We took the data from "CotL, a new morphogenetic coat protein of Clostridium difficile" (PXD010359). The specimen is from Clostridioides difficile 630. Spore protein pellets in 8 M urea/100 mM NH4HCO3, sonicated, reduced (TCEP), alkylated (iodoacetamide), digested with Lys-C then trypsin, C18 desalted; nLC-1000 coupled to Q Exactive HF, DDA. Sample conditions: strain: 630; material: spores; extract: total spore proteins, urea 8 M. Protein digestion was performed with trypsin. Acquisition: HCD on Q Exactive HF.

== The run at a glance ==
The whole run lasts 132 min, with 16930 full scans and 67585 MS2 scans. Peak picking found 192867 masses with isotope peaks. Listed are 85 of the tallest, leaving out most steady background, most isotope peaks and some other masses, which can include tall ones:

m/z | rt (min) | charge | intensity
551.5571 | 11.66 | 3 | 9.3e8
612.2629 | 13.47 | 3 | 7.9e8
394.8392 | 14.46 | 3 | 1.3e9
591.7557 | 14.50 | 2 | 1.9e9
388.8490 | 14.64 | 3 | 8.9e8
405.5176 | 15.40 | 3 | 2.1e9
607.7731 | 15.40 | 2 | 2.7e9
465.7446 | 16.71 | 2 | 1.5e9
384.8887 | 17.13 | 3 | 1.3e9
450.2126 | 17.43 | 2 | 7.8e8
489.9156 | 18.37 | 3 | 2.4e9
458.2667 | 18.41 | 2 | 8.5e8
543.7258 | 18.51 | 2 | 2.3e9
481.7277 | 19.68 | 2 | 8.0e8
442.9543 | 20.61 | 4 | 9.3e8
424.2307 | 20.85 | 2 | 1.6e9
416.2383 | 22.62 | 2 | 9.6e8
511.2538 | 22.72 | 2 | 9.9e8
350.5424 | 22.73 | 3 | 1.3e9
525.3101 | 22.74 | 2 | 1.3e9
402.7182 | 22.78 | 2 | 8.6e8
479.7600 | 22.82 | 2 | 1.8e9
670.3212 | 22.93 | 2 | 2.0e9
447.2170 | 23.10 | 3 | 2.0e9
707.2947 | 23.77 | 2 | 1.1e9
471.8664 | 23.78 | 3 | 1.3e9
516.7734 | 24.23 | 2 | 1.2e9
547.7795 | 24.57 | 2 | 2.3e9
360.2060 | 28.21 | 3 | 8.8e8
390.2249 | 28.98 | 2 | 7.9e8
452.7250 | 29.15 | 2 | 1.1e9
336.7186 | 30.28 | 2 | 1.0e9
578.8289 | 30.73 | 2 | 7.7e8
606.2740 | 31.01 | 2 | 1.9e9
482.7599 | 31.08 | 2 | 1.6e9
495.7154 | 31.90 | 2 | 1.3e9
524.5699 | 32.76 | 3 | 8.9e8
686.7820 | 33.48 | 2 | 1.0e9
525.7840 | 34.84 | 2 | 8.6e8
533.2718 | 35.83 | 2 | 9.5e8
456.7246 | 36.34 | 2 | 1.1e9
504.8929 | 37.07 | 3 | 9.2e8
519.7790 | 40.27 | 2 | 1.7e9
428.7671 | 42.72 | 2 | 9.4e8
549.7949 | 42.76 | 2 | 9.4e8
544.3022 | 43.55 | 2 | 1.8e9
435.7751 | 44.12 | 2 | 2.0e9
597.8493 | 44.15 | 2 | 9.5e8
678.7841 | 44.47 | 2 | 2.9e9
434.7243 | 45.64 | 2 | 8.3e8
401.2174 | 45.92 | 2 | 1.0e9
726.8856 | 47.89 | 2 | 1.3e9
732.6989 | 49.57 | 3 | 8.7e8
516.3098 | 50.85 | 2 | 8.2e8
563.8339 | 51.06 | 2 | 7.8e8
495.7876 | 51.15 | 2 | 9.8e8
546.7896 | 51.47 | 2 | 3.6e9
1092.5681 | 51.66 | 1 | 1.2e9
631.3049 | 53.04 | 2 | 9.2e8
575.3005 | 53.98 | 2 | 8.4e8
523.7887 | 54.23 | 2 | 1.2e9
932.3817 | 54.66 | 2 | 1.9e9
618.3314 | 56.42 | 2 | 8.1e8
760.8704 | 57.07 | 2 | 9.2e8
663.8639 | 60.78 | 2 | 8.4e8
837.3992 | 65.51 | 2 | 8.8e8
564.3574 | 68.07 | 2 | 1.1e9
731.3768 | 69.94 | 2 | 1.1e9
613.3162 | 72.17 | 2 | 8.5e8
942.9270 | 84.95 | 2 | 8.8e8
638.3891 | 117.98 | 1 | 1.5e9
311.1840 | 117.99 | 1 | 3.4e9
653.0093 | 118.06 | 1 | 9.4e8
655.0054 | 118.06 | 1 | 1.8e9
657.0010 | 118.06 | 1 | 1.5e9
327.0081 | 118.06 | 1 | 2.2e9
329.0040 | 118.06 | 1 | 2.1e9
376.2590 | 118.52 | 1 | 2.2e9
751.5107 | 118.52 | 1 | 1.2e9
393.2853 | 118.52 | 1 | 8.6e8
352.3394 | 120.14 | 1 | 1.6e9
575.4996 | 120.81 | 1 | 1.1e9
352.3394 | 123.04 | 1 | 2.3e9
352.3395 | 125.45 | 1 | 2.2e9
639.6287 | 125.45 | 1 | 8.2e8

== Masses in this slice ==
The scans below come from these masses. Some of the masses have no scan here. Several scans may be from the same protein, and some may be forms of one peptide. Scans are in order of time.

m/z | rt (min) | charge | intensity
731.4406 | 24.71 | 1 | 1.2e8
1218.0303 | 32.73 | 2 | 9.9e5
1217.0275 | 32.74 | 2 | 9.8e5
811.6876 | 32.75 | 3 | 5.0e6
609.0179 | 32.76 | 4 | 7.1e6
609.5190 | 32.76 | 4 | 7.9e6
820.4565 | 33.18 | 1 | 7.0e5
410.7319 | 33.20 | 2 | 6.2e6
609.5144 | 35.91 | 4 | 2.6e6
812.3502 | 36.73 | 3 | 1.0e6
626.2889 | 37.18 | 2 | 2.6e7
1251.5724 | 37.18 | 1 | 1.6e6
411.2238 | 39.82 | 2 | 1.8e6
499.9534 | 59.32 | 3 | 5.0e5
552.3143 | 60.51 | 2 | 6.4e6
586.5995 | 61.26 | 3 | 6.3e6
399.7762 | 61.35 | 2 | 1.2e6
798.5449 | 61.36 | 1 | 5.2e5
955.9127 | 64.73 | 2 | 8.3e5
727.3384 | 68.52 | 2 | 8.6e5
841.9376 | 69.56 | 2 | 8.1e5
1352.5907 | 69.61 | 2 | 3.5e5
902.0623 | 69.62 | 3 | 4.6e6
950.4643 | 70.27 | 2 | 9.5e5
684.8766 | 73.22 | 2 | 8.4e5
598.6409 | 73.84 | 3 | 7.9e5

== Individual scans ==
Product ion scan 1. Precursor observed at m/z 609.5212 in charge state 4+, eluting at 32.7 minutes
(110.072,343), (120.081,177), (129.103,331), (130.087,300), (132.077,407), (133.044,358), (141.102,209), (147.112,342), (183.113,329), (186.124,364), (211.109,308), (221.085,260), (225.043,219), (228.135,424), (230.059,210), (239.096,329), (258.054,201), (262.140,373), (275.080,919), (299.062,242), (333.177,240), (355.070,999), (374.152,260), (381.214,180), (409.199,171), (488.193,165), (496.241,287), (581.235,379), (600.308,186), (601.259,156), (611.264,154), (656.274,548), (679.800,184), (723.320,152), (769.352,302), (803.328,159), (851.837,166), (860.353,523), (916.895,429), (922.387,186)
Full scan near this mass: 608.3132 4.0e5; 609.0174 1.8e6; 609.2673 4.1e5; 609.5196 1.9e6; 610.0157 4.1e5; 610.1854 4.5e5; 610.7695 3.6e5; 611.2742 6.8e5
Possible identities:
  INC(cam)NVINC(cam)SHNNSHIC(cam)YADK isolated at M+2 (confidence 98%)
Ions assigned: 110.07 = imm(H), 129.10 = y1-H2O, 130.09 = y1-NH3, 133.04 = imm(C(cam)), 147.11 = y1, 211.11 = b2-NH3, 228.14 = b2, 262.14 = y2, 275.08 = int. NC(cam), 333.18 = y3, 374.15 = int. C(cam)NV, 488.19 = int. NC(cam)NV, 496.24 = y4, 611.26 = y10 2+, 656.27 = y5, 679.80 = y11 2+, 723.32 = y12 2+, 769.35 = y6, 803.33 = y13 2+, 851.84 = y14-NH3 2+, 860.35 = y14 2+, 916.90 = y15 2+

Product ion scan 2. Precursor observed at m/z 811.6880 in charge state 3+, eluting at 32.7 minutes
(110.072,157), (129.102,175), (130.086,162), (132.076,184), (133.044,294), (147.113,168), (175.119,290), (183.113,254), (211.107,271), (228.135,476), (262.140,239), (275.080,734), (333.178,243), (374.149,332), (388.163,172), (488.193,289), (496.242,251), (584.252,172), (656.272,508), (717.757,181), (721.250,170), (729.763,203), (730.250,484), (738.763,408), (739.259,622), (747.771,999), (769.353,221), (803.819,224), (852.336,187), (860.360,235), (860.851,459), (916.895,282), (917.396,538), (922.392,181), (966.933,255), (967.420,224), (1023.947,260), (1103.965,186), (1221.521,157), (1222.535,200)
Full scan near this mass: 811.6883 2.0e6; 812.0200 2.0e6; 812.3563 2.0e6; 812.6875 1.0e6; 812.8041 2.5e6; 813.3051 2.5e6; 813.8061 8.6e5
Possible identities:
  INC(cam)NVINC(cam)SHNNSHIC(cam)YADK (confidence 99%)
Ions assigned: 110.07 = imm(H), 129.10 = y1-H2O, 130.09 = y1-NH3, 133.04 = imm(C(cam)), 147.11 = y1, 211.11 = b2-NH3, 228.14 = b2, 262.14 = y2, 333.18 = y3, 374.15 = int. C(cam)NV, 388.16 = b3, 488.19 = int. NC(cam)NV, 496.24 = y4, 584.25 = b5-NH3, 656.27 = y5, 769.35 = y6, 860.36 = y14 2+, 916.90 = y15 2+, 917.40 = y15 2+ iso1, 1221.52 = y10

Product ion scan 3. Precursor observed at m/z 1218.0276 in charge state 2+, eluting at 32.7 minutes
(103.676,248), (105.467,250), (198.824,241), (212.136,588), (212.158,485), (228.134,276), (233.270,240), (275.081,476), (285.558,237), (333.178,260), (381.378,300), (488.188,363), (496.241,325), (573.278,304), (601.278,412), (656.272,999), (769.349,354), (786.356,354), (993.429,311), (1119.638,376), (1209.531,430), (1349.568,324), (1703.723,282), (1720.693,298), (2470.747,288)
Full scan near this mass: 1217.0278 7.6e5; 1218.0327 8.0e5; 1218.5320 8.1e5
Possible identities:
  INC(cam)NVINC(cam)SHN(deam)NSHIC(cam)YADK isolated at M+1 (confidence 25%)
  INC(cam)NVINC(cam)SHNN(deam)SHIC(cam)YADK isolated at M+1 (confidence 25%)
  INC(cam)NVINC(cam)SHNNSHIC(cam)YADK isolated at M+2 (confidence 25%)
  INC(cam)NVIN(deam)C(cam)SHNNSHIC(cam)YADK isolated at M+1 (confidence 15%)
Either deamidation, or the instrument picked a heavier isotope.
Ions assigned for the first candidate: 228.13 = b2, 333.18 = y3, 496.24 = y4, 573.28 = a5, 601.28 = b5, 656.27 = y5, 769.35 = y6, 1720.69 = y14

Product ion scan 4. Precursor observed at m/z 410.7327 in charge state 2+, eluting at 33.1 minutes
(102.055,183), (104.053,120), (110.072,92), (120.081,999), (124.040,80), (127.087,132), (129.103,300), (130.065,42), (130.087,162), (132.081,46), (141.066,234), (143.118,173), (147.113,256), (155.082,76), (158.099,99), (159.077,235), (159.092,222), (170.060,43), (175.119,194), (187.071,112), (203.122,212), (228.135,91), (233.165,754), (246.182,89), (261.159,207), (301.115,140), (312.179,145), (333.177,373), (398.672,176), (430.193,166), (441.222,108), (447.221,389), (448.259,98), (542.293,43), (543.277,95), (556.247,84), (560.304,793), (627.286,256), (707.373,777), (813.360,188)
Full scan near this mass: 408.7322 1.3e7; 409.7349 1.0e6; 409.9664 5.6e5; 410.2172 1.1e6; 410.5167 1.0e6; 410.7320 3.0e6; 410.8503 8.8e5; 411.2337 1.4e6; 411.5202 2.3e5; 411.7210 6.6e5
Possible identities:
  IFINGEK (confidence 95%)
Ions assigned: 102.06 = imm(E), 120.08 = imm(F), 129.10 = y1-H2O, 130.09 = y1-NH3, 147.11 = y1, 159.08 = int. GE-CO, 187.07 = int. GE, 228.14 = int. IN, 233.17 = a2, 261.16 = b2, 301.12 = int. NGE, 333.18 = y3, 430.19 = y4-NH3, 447.22 = y4, 542.29 = y5-H2O, 543.28 = y5-NH3, 560.30 = y5, 707.37 = y6

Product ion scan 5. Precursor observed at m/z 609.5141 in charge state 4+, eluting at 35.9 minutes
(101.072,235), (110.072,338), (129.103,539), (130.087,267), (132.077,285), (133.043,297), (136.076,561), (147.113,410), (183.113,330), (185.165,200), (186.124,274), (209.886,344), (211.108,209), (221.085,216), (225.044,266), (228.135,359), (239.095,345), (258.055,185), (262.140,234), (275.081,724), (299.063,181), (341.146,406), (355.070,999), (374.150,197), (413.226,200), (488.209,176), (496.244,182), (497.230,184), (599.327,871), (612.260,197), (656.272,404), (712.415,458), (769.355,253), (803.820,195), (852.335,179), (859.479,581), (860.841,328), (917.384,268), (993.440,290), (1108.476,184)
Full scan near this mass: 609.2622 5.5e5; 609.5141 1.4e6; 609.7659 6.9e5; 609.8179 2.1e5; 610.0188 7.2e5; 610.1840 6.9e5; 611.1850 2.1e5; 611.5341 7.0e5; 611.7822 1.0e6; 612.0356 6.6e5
Possible identities:
  INC(cam)NVINC(cam)SHNN(deam)SHIC(cam)YADK isolated at M+1 (confidence 85%)
  something else (confidence 15%)
Ions assigned: 110.07 = imm(H), 129.10 = y1-H2O, 130.09 = y1-NH3, 133.04 = imm(C(cam)), 136.08 = imm(Y), 147.11 = y1, 211.11 = b2-NH3, 228.14 = b2, 262.14 = y2, 374.15 = int. C(cam)NV, 496.24 = y4, 497.23 = y8 2+, 656.27 = y5, 769.36 = y6, 803.82 = y13 2+, 852.34 = y14-NH3 2+, 860.84 = y14 2+, 917.38 = y15 2+, 993.44 = y8, 1108.48 = y9

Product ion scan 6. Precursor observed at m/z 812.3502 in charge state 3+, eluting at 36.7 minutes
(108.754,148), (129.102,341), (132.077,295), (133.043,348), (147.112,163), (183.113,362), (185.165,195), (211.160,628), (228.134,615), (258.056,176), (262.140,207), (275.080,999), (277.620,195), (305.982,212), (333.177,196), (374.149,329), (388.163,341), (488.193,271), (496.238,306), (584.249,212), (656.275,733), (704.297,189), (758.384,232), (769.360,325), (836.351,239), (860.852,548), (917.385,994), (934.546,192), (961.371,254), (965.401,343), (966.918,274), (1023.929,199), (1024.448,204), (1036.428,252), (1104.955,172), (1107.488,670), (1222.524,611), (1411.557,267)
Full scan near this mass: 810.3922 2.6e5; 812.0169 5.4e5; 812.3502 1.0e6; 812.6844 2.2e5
Possible identities:
  INC(cam)NVINC(cam)SHN(deam)NSHIC(cam)YADK isolated at M+1 (confidence 80%)
  INC(cam)NVINC(cam)SHNN(deam)SHIC(cam)YADK isolated at M+1 (confidence 5%)
  something else (confidence 15%)
Ions assigned for the first candidate: 129.10 = y1-H2O, 133.04 = imm(C(cam)), 147.11 = y1, 228.13 = b2, 262.14 = y2, 275.08 = int. NC(cam), 333.18 = y3, 374.15 = int. C(cam)NV, 388.16 = b3, 488.19 = int. NC(cam)NV, 496.24 = y4, 584.25 = b5-NH3, 656.28 = y5, 769.36 = y6, 860.85 = y14 2+, 917.39 = y15 2+, 966.92 = y16 2+, 1023.93 = y17 2+, 1107.49 = y9, 1222.52 = y10

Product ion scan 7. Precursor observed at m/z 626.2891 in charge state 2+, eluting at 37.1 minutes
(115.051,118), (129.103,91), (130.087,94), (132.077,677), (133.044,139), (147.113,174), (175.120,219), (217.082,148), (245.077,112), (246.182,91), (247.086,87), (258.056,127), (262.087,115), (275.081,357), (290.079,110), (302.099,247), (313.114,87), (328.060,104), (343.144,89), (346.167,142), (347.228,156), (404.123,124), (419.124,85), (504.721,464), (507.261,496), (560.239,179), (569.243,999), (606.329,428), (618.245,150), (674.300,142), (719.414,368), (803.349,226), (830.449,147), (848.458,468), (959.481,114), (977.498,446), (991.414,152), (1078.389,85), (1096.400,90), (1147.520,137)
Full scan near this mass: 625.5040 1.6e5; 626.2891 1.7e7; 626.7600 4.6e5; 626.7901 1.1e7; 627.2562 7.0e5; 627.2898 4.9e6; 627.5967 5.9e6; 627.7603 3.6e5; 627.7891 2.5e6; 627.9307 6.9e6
Possible identities:
  NC(cam)EELVC(cam)TVK (confidence 99%)
Ions assigned: 129.10 = y1-H2O, 130.09 = y1-NH3, 133.04 = imm(C(cam)), 147.11 = y1, 246.18 = y2, 247.09 = a2, 258.06 = b2-NH3, 262.09 = int. C(cam)T, 275.08 = b2, 290.08 = int. C(cam)E, 347.23 = y3, 404.12 = b3, 419.12 = int. C(cam)EE, 507.26 = y4, 606.33 = y5, 719.41 = y6, 830.45 = y7-H2O, 848.46 = y7, 959.48 = y8-H2O, 977.50 = y8

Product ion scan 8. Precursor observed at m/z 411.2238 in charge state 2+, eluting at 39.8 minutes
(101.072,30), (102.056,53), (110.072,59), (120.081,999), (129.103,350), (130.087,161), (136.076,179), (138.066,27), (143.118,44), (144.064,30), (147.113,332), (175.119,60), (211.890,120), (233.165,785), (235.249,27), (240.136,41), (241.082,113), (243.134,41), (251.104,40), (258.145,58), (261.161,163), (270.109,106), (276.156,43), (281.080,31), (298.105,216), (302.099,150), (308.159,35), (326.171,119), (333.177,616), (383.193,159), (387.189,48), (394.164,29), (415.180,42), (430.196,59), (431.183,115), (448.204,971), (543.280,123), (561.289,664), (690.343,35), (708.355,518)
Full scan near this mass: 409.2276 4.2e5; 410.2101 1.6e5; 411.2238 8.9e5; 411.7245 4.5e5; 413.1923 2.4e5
Compared with scan 4, this peptide measures about 0.98 Da heavier. The peaks in common include scan 4's b2, y1 and y3. Shifted by that mass: that scan's y4 to 448.20, y5 to 561.29, y6 to 708.36.
Possible identities:
  IFIN(deam)GEK (confidence 99%)
Ions assigned: 102.06 = imm(E), 120.08 = imm(F), 129.10 = y1-H2O, 130.09 = y1-NH3, 147.11 = y1, 233.17 = a2, 258.15 = y2-H2O, 261.16 = b2, 276.16 = y2, 302.10 = int. N(deam)GE, 333.18 = y3, 430.20 = y4-H2O, 431.18 = y4-NH3, 448.20 = y4, 543.28 = y5-H2O, 561.29 = y5, 690.34 = y6-H2O, 708.36 = y6

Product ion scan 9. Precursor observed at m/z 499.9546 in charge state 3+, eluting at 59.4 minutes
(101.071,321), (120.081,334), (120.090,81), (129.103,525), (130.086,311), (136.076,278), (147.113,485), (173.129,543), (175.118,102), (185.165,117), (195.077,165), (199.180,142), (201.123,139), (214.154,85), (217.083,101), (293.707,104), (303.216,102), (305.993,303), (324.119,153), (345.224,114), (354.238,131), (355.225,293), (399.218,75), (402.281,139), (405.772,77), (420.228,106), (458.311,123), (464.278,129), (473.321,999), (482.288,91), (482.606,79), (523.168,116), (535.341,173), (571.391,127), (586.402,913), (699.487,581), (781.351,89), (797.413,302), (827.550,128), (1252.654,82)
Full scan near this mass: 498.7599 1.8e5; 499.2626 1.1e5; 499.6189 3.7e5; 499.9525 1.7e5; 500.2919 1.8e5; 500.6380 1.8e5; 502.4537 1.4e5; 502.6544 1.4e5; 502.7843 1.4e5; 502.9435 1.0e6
Possible identities:
  NPSEELQLLAVRK isolated at M+1 (confidence 99%)
Ions assigned: 101.07 = imm(Q), 129.10 = y1-H2O, 130.09 = y1-NH3, 147.11 = y1, 195.08 = b2-NH3, 217.08 = int. SE, 293.71 = y5 2+, 303.22 = y2, 402.28 = y3, 473.32 = y4, 535.34 = y9 2+, 586.40 = y5, 699.49 = y6, 827.55 = y7

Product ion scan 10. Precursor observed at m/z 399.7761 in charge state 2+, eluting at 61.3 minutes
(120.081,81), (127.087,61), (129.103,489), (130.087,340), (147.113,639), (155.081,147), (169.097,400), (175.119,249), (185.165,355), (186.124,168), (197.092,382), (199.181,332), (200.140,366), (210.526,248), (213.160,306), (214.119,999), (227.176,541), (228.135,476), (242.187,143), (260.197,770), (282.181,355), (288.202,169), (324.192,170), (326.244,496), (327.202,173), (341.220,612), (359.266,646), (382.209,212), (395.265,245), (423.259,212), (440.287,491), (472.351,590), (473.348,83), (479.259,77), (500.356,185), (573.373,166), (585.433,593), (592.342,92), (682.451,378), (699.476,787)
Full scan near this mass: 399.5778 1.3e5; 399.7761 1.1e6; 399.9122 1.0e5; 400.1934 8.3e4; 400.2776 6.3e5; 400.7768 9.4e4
Possible identities:
  VNILVIK (confidence 99%)
Ions assigned: 129.10 = y1-H2O, 130.09 = y1-NH3, 147.11 = y1, 185.17 = int. LV-CO, 186.12 = a2, 197.09 = b2-NH3, 199.18 = int. IL-CO, 200.14 = int. NI-CO, 213.16 = int. LV, 214.12 = b2, 227.18 = int. IL, 228.14 = int. NI, 242.19 = y2-H2O, 260.20 = y2, 326.24 = int. ILV, 327.20 = b3, 341.22 = int. NIL, 359.27 = y3, 423.26 = b4-NH3, 440.29 = b4, 472.35 = y4, 585.43 = y5, 682.45 = y6-NH3, 699.48 = y6

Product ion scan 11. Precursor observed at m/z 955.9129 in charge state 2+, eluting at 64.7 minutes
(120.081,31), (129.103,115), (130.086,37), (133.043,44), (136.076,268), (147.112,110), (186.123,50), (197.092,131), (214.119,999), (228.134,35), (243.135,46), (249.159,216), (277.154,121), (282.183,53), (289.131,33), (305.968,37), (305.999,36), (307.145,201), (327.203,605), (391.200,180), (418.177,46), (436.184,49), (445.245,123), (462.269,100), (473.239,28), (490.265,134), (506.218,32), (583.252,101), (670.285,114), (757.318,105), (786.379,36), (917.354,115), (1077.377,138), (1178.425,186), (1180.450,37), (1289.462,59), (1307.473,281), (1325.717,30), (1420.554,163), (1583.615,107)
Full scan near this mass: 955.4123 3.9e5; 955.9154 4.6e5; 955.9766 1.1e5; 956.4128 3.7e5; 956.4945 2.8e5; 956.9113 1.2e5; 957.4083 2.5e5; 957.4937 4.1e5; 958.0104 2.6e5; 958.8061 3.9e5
Possible identities:
  VNLYIETC(cam)C(cam)SSFEC(cam)K isolated at M+1 (confidence 99%)
Ions assigned: 120.08 = imm(F), 129.10 = y1-H2O, 130.09 = y1-NH3, 133.04 = imm(C(cam)), 136.08 = imm(Y), 147.11 = y1, 186.12 = a2, 197.09 = b2-NH3, 214.12 = b2, 228.13 = int. NL, 243.14 = int. IE, 249.16 = int. LY-CO, 277.15 = int. LY, 289.13 = y2-H2O, 307.15 = y2, 327.20 = b3, 391.20 = int. NLY, 418.18 = y3-H2O, 436.18 = y3, 462.27 = a4, 473.24 = b4-NH3, 490.27 = b4, 583.25 = y4, 670.29 = y5, 757.32 = y6, 917.35 = y7, 1077.38 = y8, 1178.43 = y9, 1289.46 = y10-H2O, 1307.47 = y10, 1420.55 = y11, 1583.62 = y12

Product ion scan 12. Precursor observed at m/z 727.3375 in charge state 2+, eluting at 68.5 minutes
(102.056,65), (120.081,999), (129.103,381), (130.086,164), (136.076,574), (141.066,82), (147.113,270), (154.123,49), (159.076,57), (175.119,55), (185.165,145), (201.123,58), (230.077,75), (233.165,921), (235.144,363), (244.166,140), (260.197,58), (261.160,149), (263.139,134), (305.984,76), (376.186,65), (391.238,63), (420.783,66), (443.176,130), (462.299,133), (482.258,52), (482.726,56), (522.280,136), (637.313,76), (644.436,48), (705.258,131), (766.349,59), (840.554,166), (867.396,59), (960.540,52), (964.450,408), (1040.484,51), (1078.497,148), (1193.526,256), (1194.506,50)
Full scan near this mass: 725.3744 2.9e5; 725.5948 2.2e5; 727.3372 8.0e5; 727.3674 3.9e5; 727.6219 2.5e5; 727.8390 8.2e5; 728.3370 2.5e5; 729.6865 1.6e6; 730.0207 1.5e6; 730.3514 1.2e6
Possible identities:
  FIDNPTEDMMIK (confidence 99%)
Ions assigned: 102.06 = imm(E), 120.08 = imm(F), 129.10 = y1-H2O, 130.09 = y1-NH3, 147.11 = y1, 230.08 = int. DN, 233.17 = a2, 260.20 = y2, 261.16 = b2, 376.19 = b3, 391.24 = y3, 443.18 = int. PTED, 482.73 = y8 2+, 522.28 = y4, 637.31 = y5, 705.26 = int. PTEDMM, 766.35 = y6, 867.40 = y7, 964.45 = y8, 1078.50 = y9, 1193.53 = y10

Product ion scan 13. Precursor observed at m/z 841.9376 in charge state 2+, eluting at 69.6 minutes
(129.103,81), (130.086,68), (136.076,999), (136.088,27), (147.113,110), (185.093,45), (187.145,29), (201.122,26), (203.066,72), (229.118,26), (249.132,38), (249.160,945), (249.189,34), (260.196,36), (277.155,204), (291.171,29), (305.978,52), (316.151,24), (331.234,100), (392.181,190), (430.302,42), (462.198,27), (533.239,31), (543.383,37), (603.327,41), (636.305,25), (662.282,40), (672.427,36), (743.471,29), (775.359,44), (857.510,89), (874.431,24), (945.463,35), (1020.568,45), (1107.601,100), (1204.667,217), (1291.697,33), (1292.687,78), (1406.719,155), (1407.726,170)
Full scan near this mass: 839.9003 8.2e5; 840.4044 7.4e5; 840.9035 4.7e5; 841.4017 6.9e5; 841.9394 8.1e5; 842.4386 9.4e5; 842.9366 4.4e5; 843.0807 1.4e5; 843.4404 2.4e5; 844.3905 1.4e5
Possible identities:
  YIDSPSYNAELVAIK (confidence 99%)
Ions assigned: 129.10 = y1-H2O, 130.09 = y1-NH3, 136.08 = imm(Y), 147.11 = y1, 185.09 = int. SP, 201.12 = int. ID-CO, 203.07 = int. DS, 229.12 = int. ID, 249.16 = a2, 260.20 = y2, 277.16 = b2, 316.15 = int. IDS, 331.23 = y3, 392.18 = b3, 430.30 = y4, 462.20 = int. PSYN, 533.24 = int. PSYNA, 543.38 = y5, 662.28 = int. PSYNAE, 672.43 = y6, 743.47 = y7, 857.51 = y8, 1020.57 = y9, 1107.60 = y10, 1204.67 = y11, 1291.70 = y12, 1406.72 = y13, 1407.73 = y13 iso1

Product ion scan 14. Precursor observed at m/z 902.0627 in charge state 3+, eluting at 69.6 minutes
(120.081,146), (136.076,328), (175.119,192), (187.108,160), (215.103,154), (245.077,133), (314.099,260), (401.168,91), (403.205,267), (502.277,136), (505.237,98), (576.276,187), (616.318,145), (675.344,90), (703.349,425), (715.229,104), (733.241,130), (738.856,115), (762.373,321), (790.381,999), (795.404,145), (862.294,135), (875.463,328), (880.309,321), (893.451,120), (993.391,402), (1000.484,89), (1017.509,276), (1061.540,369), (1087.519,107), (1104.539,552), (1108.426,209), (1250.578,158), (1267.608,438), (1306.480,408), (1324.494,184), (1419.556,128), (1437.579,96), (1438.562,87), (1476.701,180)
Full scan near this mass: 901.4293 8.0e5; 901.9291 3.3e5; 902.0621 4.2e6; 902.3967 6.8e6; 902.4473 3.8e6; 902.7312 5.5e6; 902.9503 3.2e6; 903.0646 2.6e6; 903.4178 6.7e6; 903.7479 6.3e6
Possible identities:
  HTC(cam)C(cam)SSFLDESIYSNLSSNVNNR (confidence 99%)
Ions assigned: 120.08 = imm(F), 136.08 = imm(Y), 175.12 = y1, 245.08 = int. DE, 403.21 = y3, 502.28 = y4, 616.32 = y5, 703.35 = y6, 715.23 = b6-H2O, 733.24 = b6, 790.38 = y7, 862.29 = b7-H2O, 880.31 = b7, 993.39 = b8, 1000.48 = y9-NH3, 1017.51 = y9, 1087.52 = y10-NH3, 1104.54 = y10, 1108.43 = b9, 1250.58 = y11-NH3, 1267.61 = y11, 1306.48 = b11-H2O, 1324.49 = b11, 1437.58 = b12
Another precursor seems to contribute: DVIGDDKWLSVAGTGDR (2+, m/z 902.45): 215.10 = b2, 505.24 = y5, 576.28 = y6, 675.34 = y7, 762.37 = y8, 875.46 = y9, 1061.54 = y10, 1476.70 = y14

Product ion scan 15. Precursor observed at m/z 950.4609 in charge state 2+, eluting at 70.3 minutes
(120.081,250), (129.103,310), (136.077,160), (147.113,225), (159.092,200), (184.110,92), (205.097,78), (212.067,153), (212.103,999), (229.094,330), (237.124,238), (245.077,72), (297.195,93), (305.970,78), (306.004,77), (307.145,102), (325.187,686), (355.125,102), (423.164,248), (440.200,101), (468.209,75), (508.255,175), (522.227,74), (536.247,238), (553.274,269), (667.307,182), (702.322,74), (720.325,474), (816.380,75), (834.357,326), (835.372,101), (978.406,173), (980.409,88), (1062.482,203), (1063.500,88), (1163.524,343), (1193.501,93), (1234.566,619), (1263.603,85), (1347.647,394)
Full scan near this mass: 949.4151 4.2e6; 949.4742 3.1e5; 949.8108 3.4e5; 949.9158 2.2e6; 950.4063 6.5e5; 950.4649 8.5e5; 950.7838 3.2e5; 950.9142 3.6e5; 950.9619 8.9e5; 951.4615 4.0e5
Possible identities:
  NNPNIIATIDNPTDEMK (confidence 99%)
Ions assigned: 129.10 = y1-H2O, 147.11 = y1, 184.11 = int. NP-CO, 212.07 = b2-NH3, 212.10 = int. NP, 229.09 = b2, 245.08 = int. DE, 325.19 = int. PNI, 423.16 = b4-NH3, 522.23 = y4, 536.25 = b5-NH3, 553.27 = b5, 702.32 = y6-H2O, 720.33 = y6, 834.36 = y7, 1062.48 = y9, 1163.52 = y10, 1234.57 = y11, 1347.65 = y12

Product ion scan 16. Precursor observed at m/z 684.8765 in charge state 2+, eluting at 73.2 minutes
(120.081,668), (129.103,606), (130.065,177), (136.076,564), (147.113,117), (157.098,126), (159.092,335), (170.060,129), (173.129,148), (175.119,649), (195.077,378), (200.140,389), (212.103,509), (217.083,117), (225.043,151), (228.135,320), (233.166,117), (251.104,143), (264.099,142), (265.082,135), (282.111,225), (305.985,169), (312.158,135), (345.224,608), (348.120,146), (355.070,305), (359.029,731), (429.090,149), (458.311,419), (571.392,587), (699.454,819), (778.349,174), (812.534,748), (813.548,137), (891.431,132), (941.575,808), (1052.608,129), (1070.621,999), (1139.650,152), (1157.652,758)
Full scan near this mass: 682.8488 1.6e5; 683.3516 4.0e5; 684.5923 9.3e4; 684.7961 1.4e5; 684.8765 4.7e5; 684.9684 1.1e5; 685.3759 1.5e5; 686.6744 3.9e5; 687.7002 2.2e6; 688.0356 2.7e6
Possible identities:
  NPSEELQLLAVR (confidence 99%)
Ions assigned: 175.12 = y1, 195.08 = b2-NH3, 212.10 = b2, 217.08 = int. SE, 282.11 = b3-NH3, 345.22 = y3, 458.31 = y4, 571.39 = y5, 699.45 = y6, 812.53 = y7, 941.58 = y8, 1052.61 = y9-H2O, 1070.62 = y9, 1139.65 = y10-H2O, 1157.65 = y10

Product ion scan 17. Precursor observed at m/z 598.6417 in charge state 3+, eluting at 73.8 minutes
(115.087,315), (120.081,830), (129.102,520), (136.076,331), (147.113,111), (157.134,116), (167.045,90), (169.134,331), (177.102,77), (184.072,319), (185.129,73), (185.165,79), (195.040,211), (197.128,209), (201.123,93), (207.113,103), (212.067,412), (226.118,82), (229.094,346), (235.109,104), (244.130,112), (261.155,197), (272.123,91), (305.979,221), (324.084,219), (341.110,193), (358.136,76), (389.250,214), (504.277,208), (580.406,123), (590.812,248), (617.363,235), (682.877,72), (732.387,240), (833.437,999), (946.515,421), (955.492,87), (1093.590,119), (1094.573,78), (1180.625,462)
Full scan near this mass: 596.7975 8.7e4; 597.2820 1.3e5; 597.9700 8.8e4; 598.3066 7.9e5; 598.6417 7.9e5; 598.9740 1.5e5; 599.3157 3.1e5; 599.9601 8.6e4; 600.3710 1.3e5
Possible identities:
  NNEAAISFITDLDKNK isolated at M+1 (confidence 99%)
Ions assigned: 120.08 = imm(F), 129.10 = y1-H2O, 147.11 = y1, 157.13 = int. AI-CO, 185.13 = int. AI, 201.12 = int. IS, 207.11 = int. SF-CO, 212.07 = b2-NH3, 229.09 = b2, 235.11 = int. SF, 244.13 = y2-NH3, 261.16 = y2, 272.12 = int. EAA, 341.11 = b3-NH3, 358.14 = b3, 389.25 = y3, 504.28 = y4, 590.81 = y10 2+, 617.36 = y5, 682.88 = y12 2+, 732.39 = y6, 833.44 = y7, 946.52 = y8, 1093.59 = y9, 1180.63 = y10

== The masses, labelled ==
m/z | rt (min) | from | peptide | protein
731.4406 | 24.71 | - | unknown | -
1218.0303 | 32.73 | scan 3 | INC(cam)NVINC(cam)SHN(deam)NSHIC(cam)YADK isolated at M+1 (uncertain) | DUF1540 domain-containing protein (Q183P9)
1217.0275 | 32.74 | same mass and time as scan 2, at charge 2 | INC(cam)NVINC(cam)SHNNSHIC(cam)YADK | DUF1540 domain-containing protein (Q183P9)
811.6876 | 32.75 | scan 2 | INC(cam)NVINC(cam)SHNNSHIC(cam)YADK | DUF1540 domain-containing protein (Q183P9)
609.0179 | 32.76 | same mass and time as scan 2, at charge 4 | INC(cam)NVINC(cam)SHNNSHIC(cam)YADK | DUF1540 domain-containing protein (Q183P9)
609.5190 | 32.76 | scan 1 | INC(cam)NVINC(cam)SHNNSHIC(cam)YADK isolated at M+2 | DUF1540 domain-containing protein (Q183P9)
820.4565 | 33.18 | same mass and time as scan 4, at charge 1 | IFINGEK | DUF1540 domain-containing protein (Q183P9)
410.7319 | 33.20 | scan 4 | IFINGEK | DUF1540 domain-containing protein (Q183P9)
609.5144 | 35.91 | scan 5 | INC(cam)NVINC(cam)SHNN(deam)SHIC(cam)YADK isolated at M+1 | DUF1540 domain-containing protein (Q183P9)
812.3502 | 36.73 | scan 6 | INC(cam)NVINC(cam)SHN(deam)NSHIC(cam)YADK isolated at M+1 (uncertain) | DUF1540 domain-containing protein (Q183P9)
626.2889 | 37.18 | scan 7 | NC(cam)EELVC(cam)TVK | DUF1540 domain-containing protein (Q183P9)
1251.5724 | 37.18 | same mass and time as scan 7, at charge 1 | NC(cam)EELVC(cam)TVK | DUF1540 domain-containing protein (Q183P9)
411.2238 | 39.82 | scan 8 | IFIN(deam)GEK | DUF1540 domain-containing protein (Q183P9)
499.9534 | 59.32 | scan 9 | NPSEELQLLAVRK isolated at M+1 | DUF4116 domain-containing protein (Q184M9)
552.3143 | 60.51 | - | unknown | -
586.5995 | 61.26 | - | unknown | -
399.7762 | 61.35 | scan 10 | VNILVIK | DUF4116 domain-containing protein (Q184M9)
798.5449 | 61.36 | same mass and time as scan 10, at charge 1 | VNILVIK | DUF4116 domain-containing protein (Q184M9)
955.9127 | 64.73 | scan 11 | VNLYIETC(cam)C(cam)SSFEC(cam)K isolated at M+1 | DUF1540 domain-containing protein (Q183P9)
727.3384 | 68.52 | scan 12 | FIDNPTEDMMIK | DUF4116 domain-containing protein (Q184M9)
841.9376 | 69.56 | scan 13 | YIDSPSYNAELVAIK | DUF4116 domain-containing protein (Q184M9)
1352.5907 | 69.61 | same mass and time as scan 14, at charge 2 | HTC(cam)C(cam)SSFLDESIYSNLSSNVNNR | DUF1540 domain-containing protein (Q183P9)
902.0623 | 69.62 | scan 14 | HTC(cam)C(cam)SSFLDESIYSNLSSNVNNR | DUF1540 domain-containing protein (Q183P9)
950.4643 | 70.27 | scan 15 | NNPNIIATIDNPTDEMK | DUF4116 domain-containing protein (Q184M9)
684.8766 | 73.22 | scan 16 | NPSEELQLLAVR | DUF4116 domain-containing protein (Q184M9)
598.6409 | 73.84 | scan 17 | NNEAAISFITDLDKNK isolated at M+1 | DUF4116 domain-containing protein (Q184M9)

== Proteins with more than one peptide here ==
- Scans 1, 2, 3, 4, 5, 6, 7, 8, 11 and 14: 5 peptides of DUF1540 domain-containing protein (CD630_28090, Q183P9). These scans cover residues 4-30, 36-68 and 93-107 of its 107 residues.
- Scans 9, 10, 12, 13, 15, 16 and 17: 7 peptides of DUF4116 domain-containing protein (CD630_30400, Q184M9). These scans cover residues 12-28, 63-74, 110-122, 151-181 and 188-194 of its 267 residues.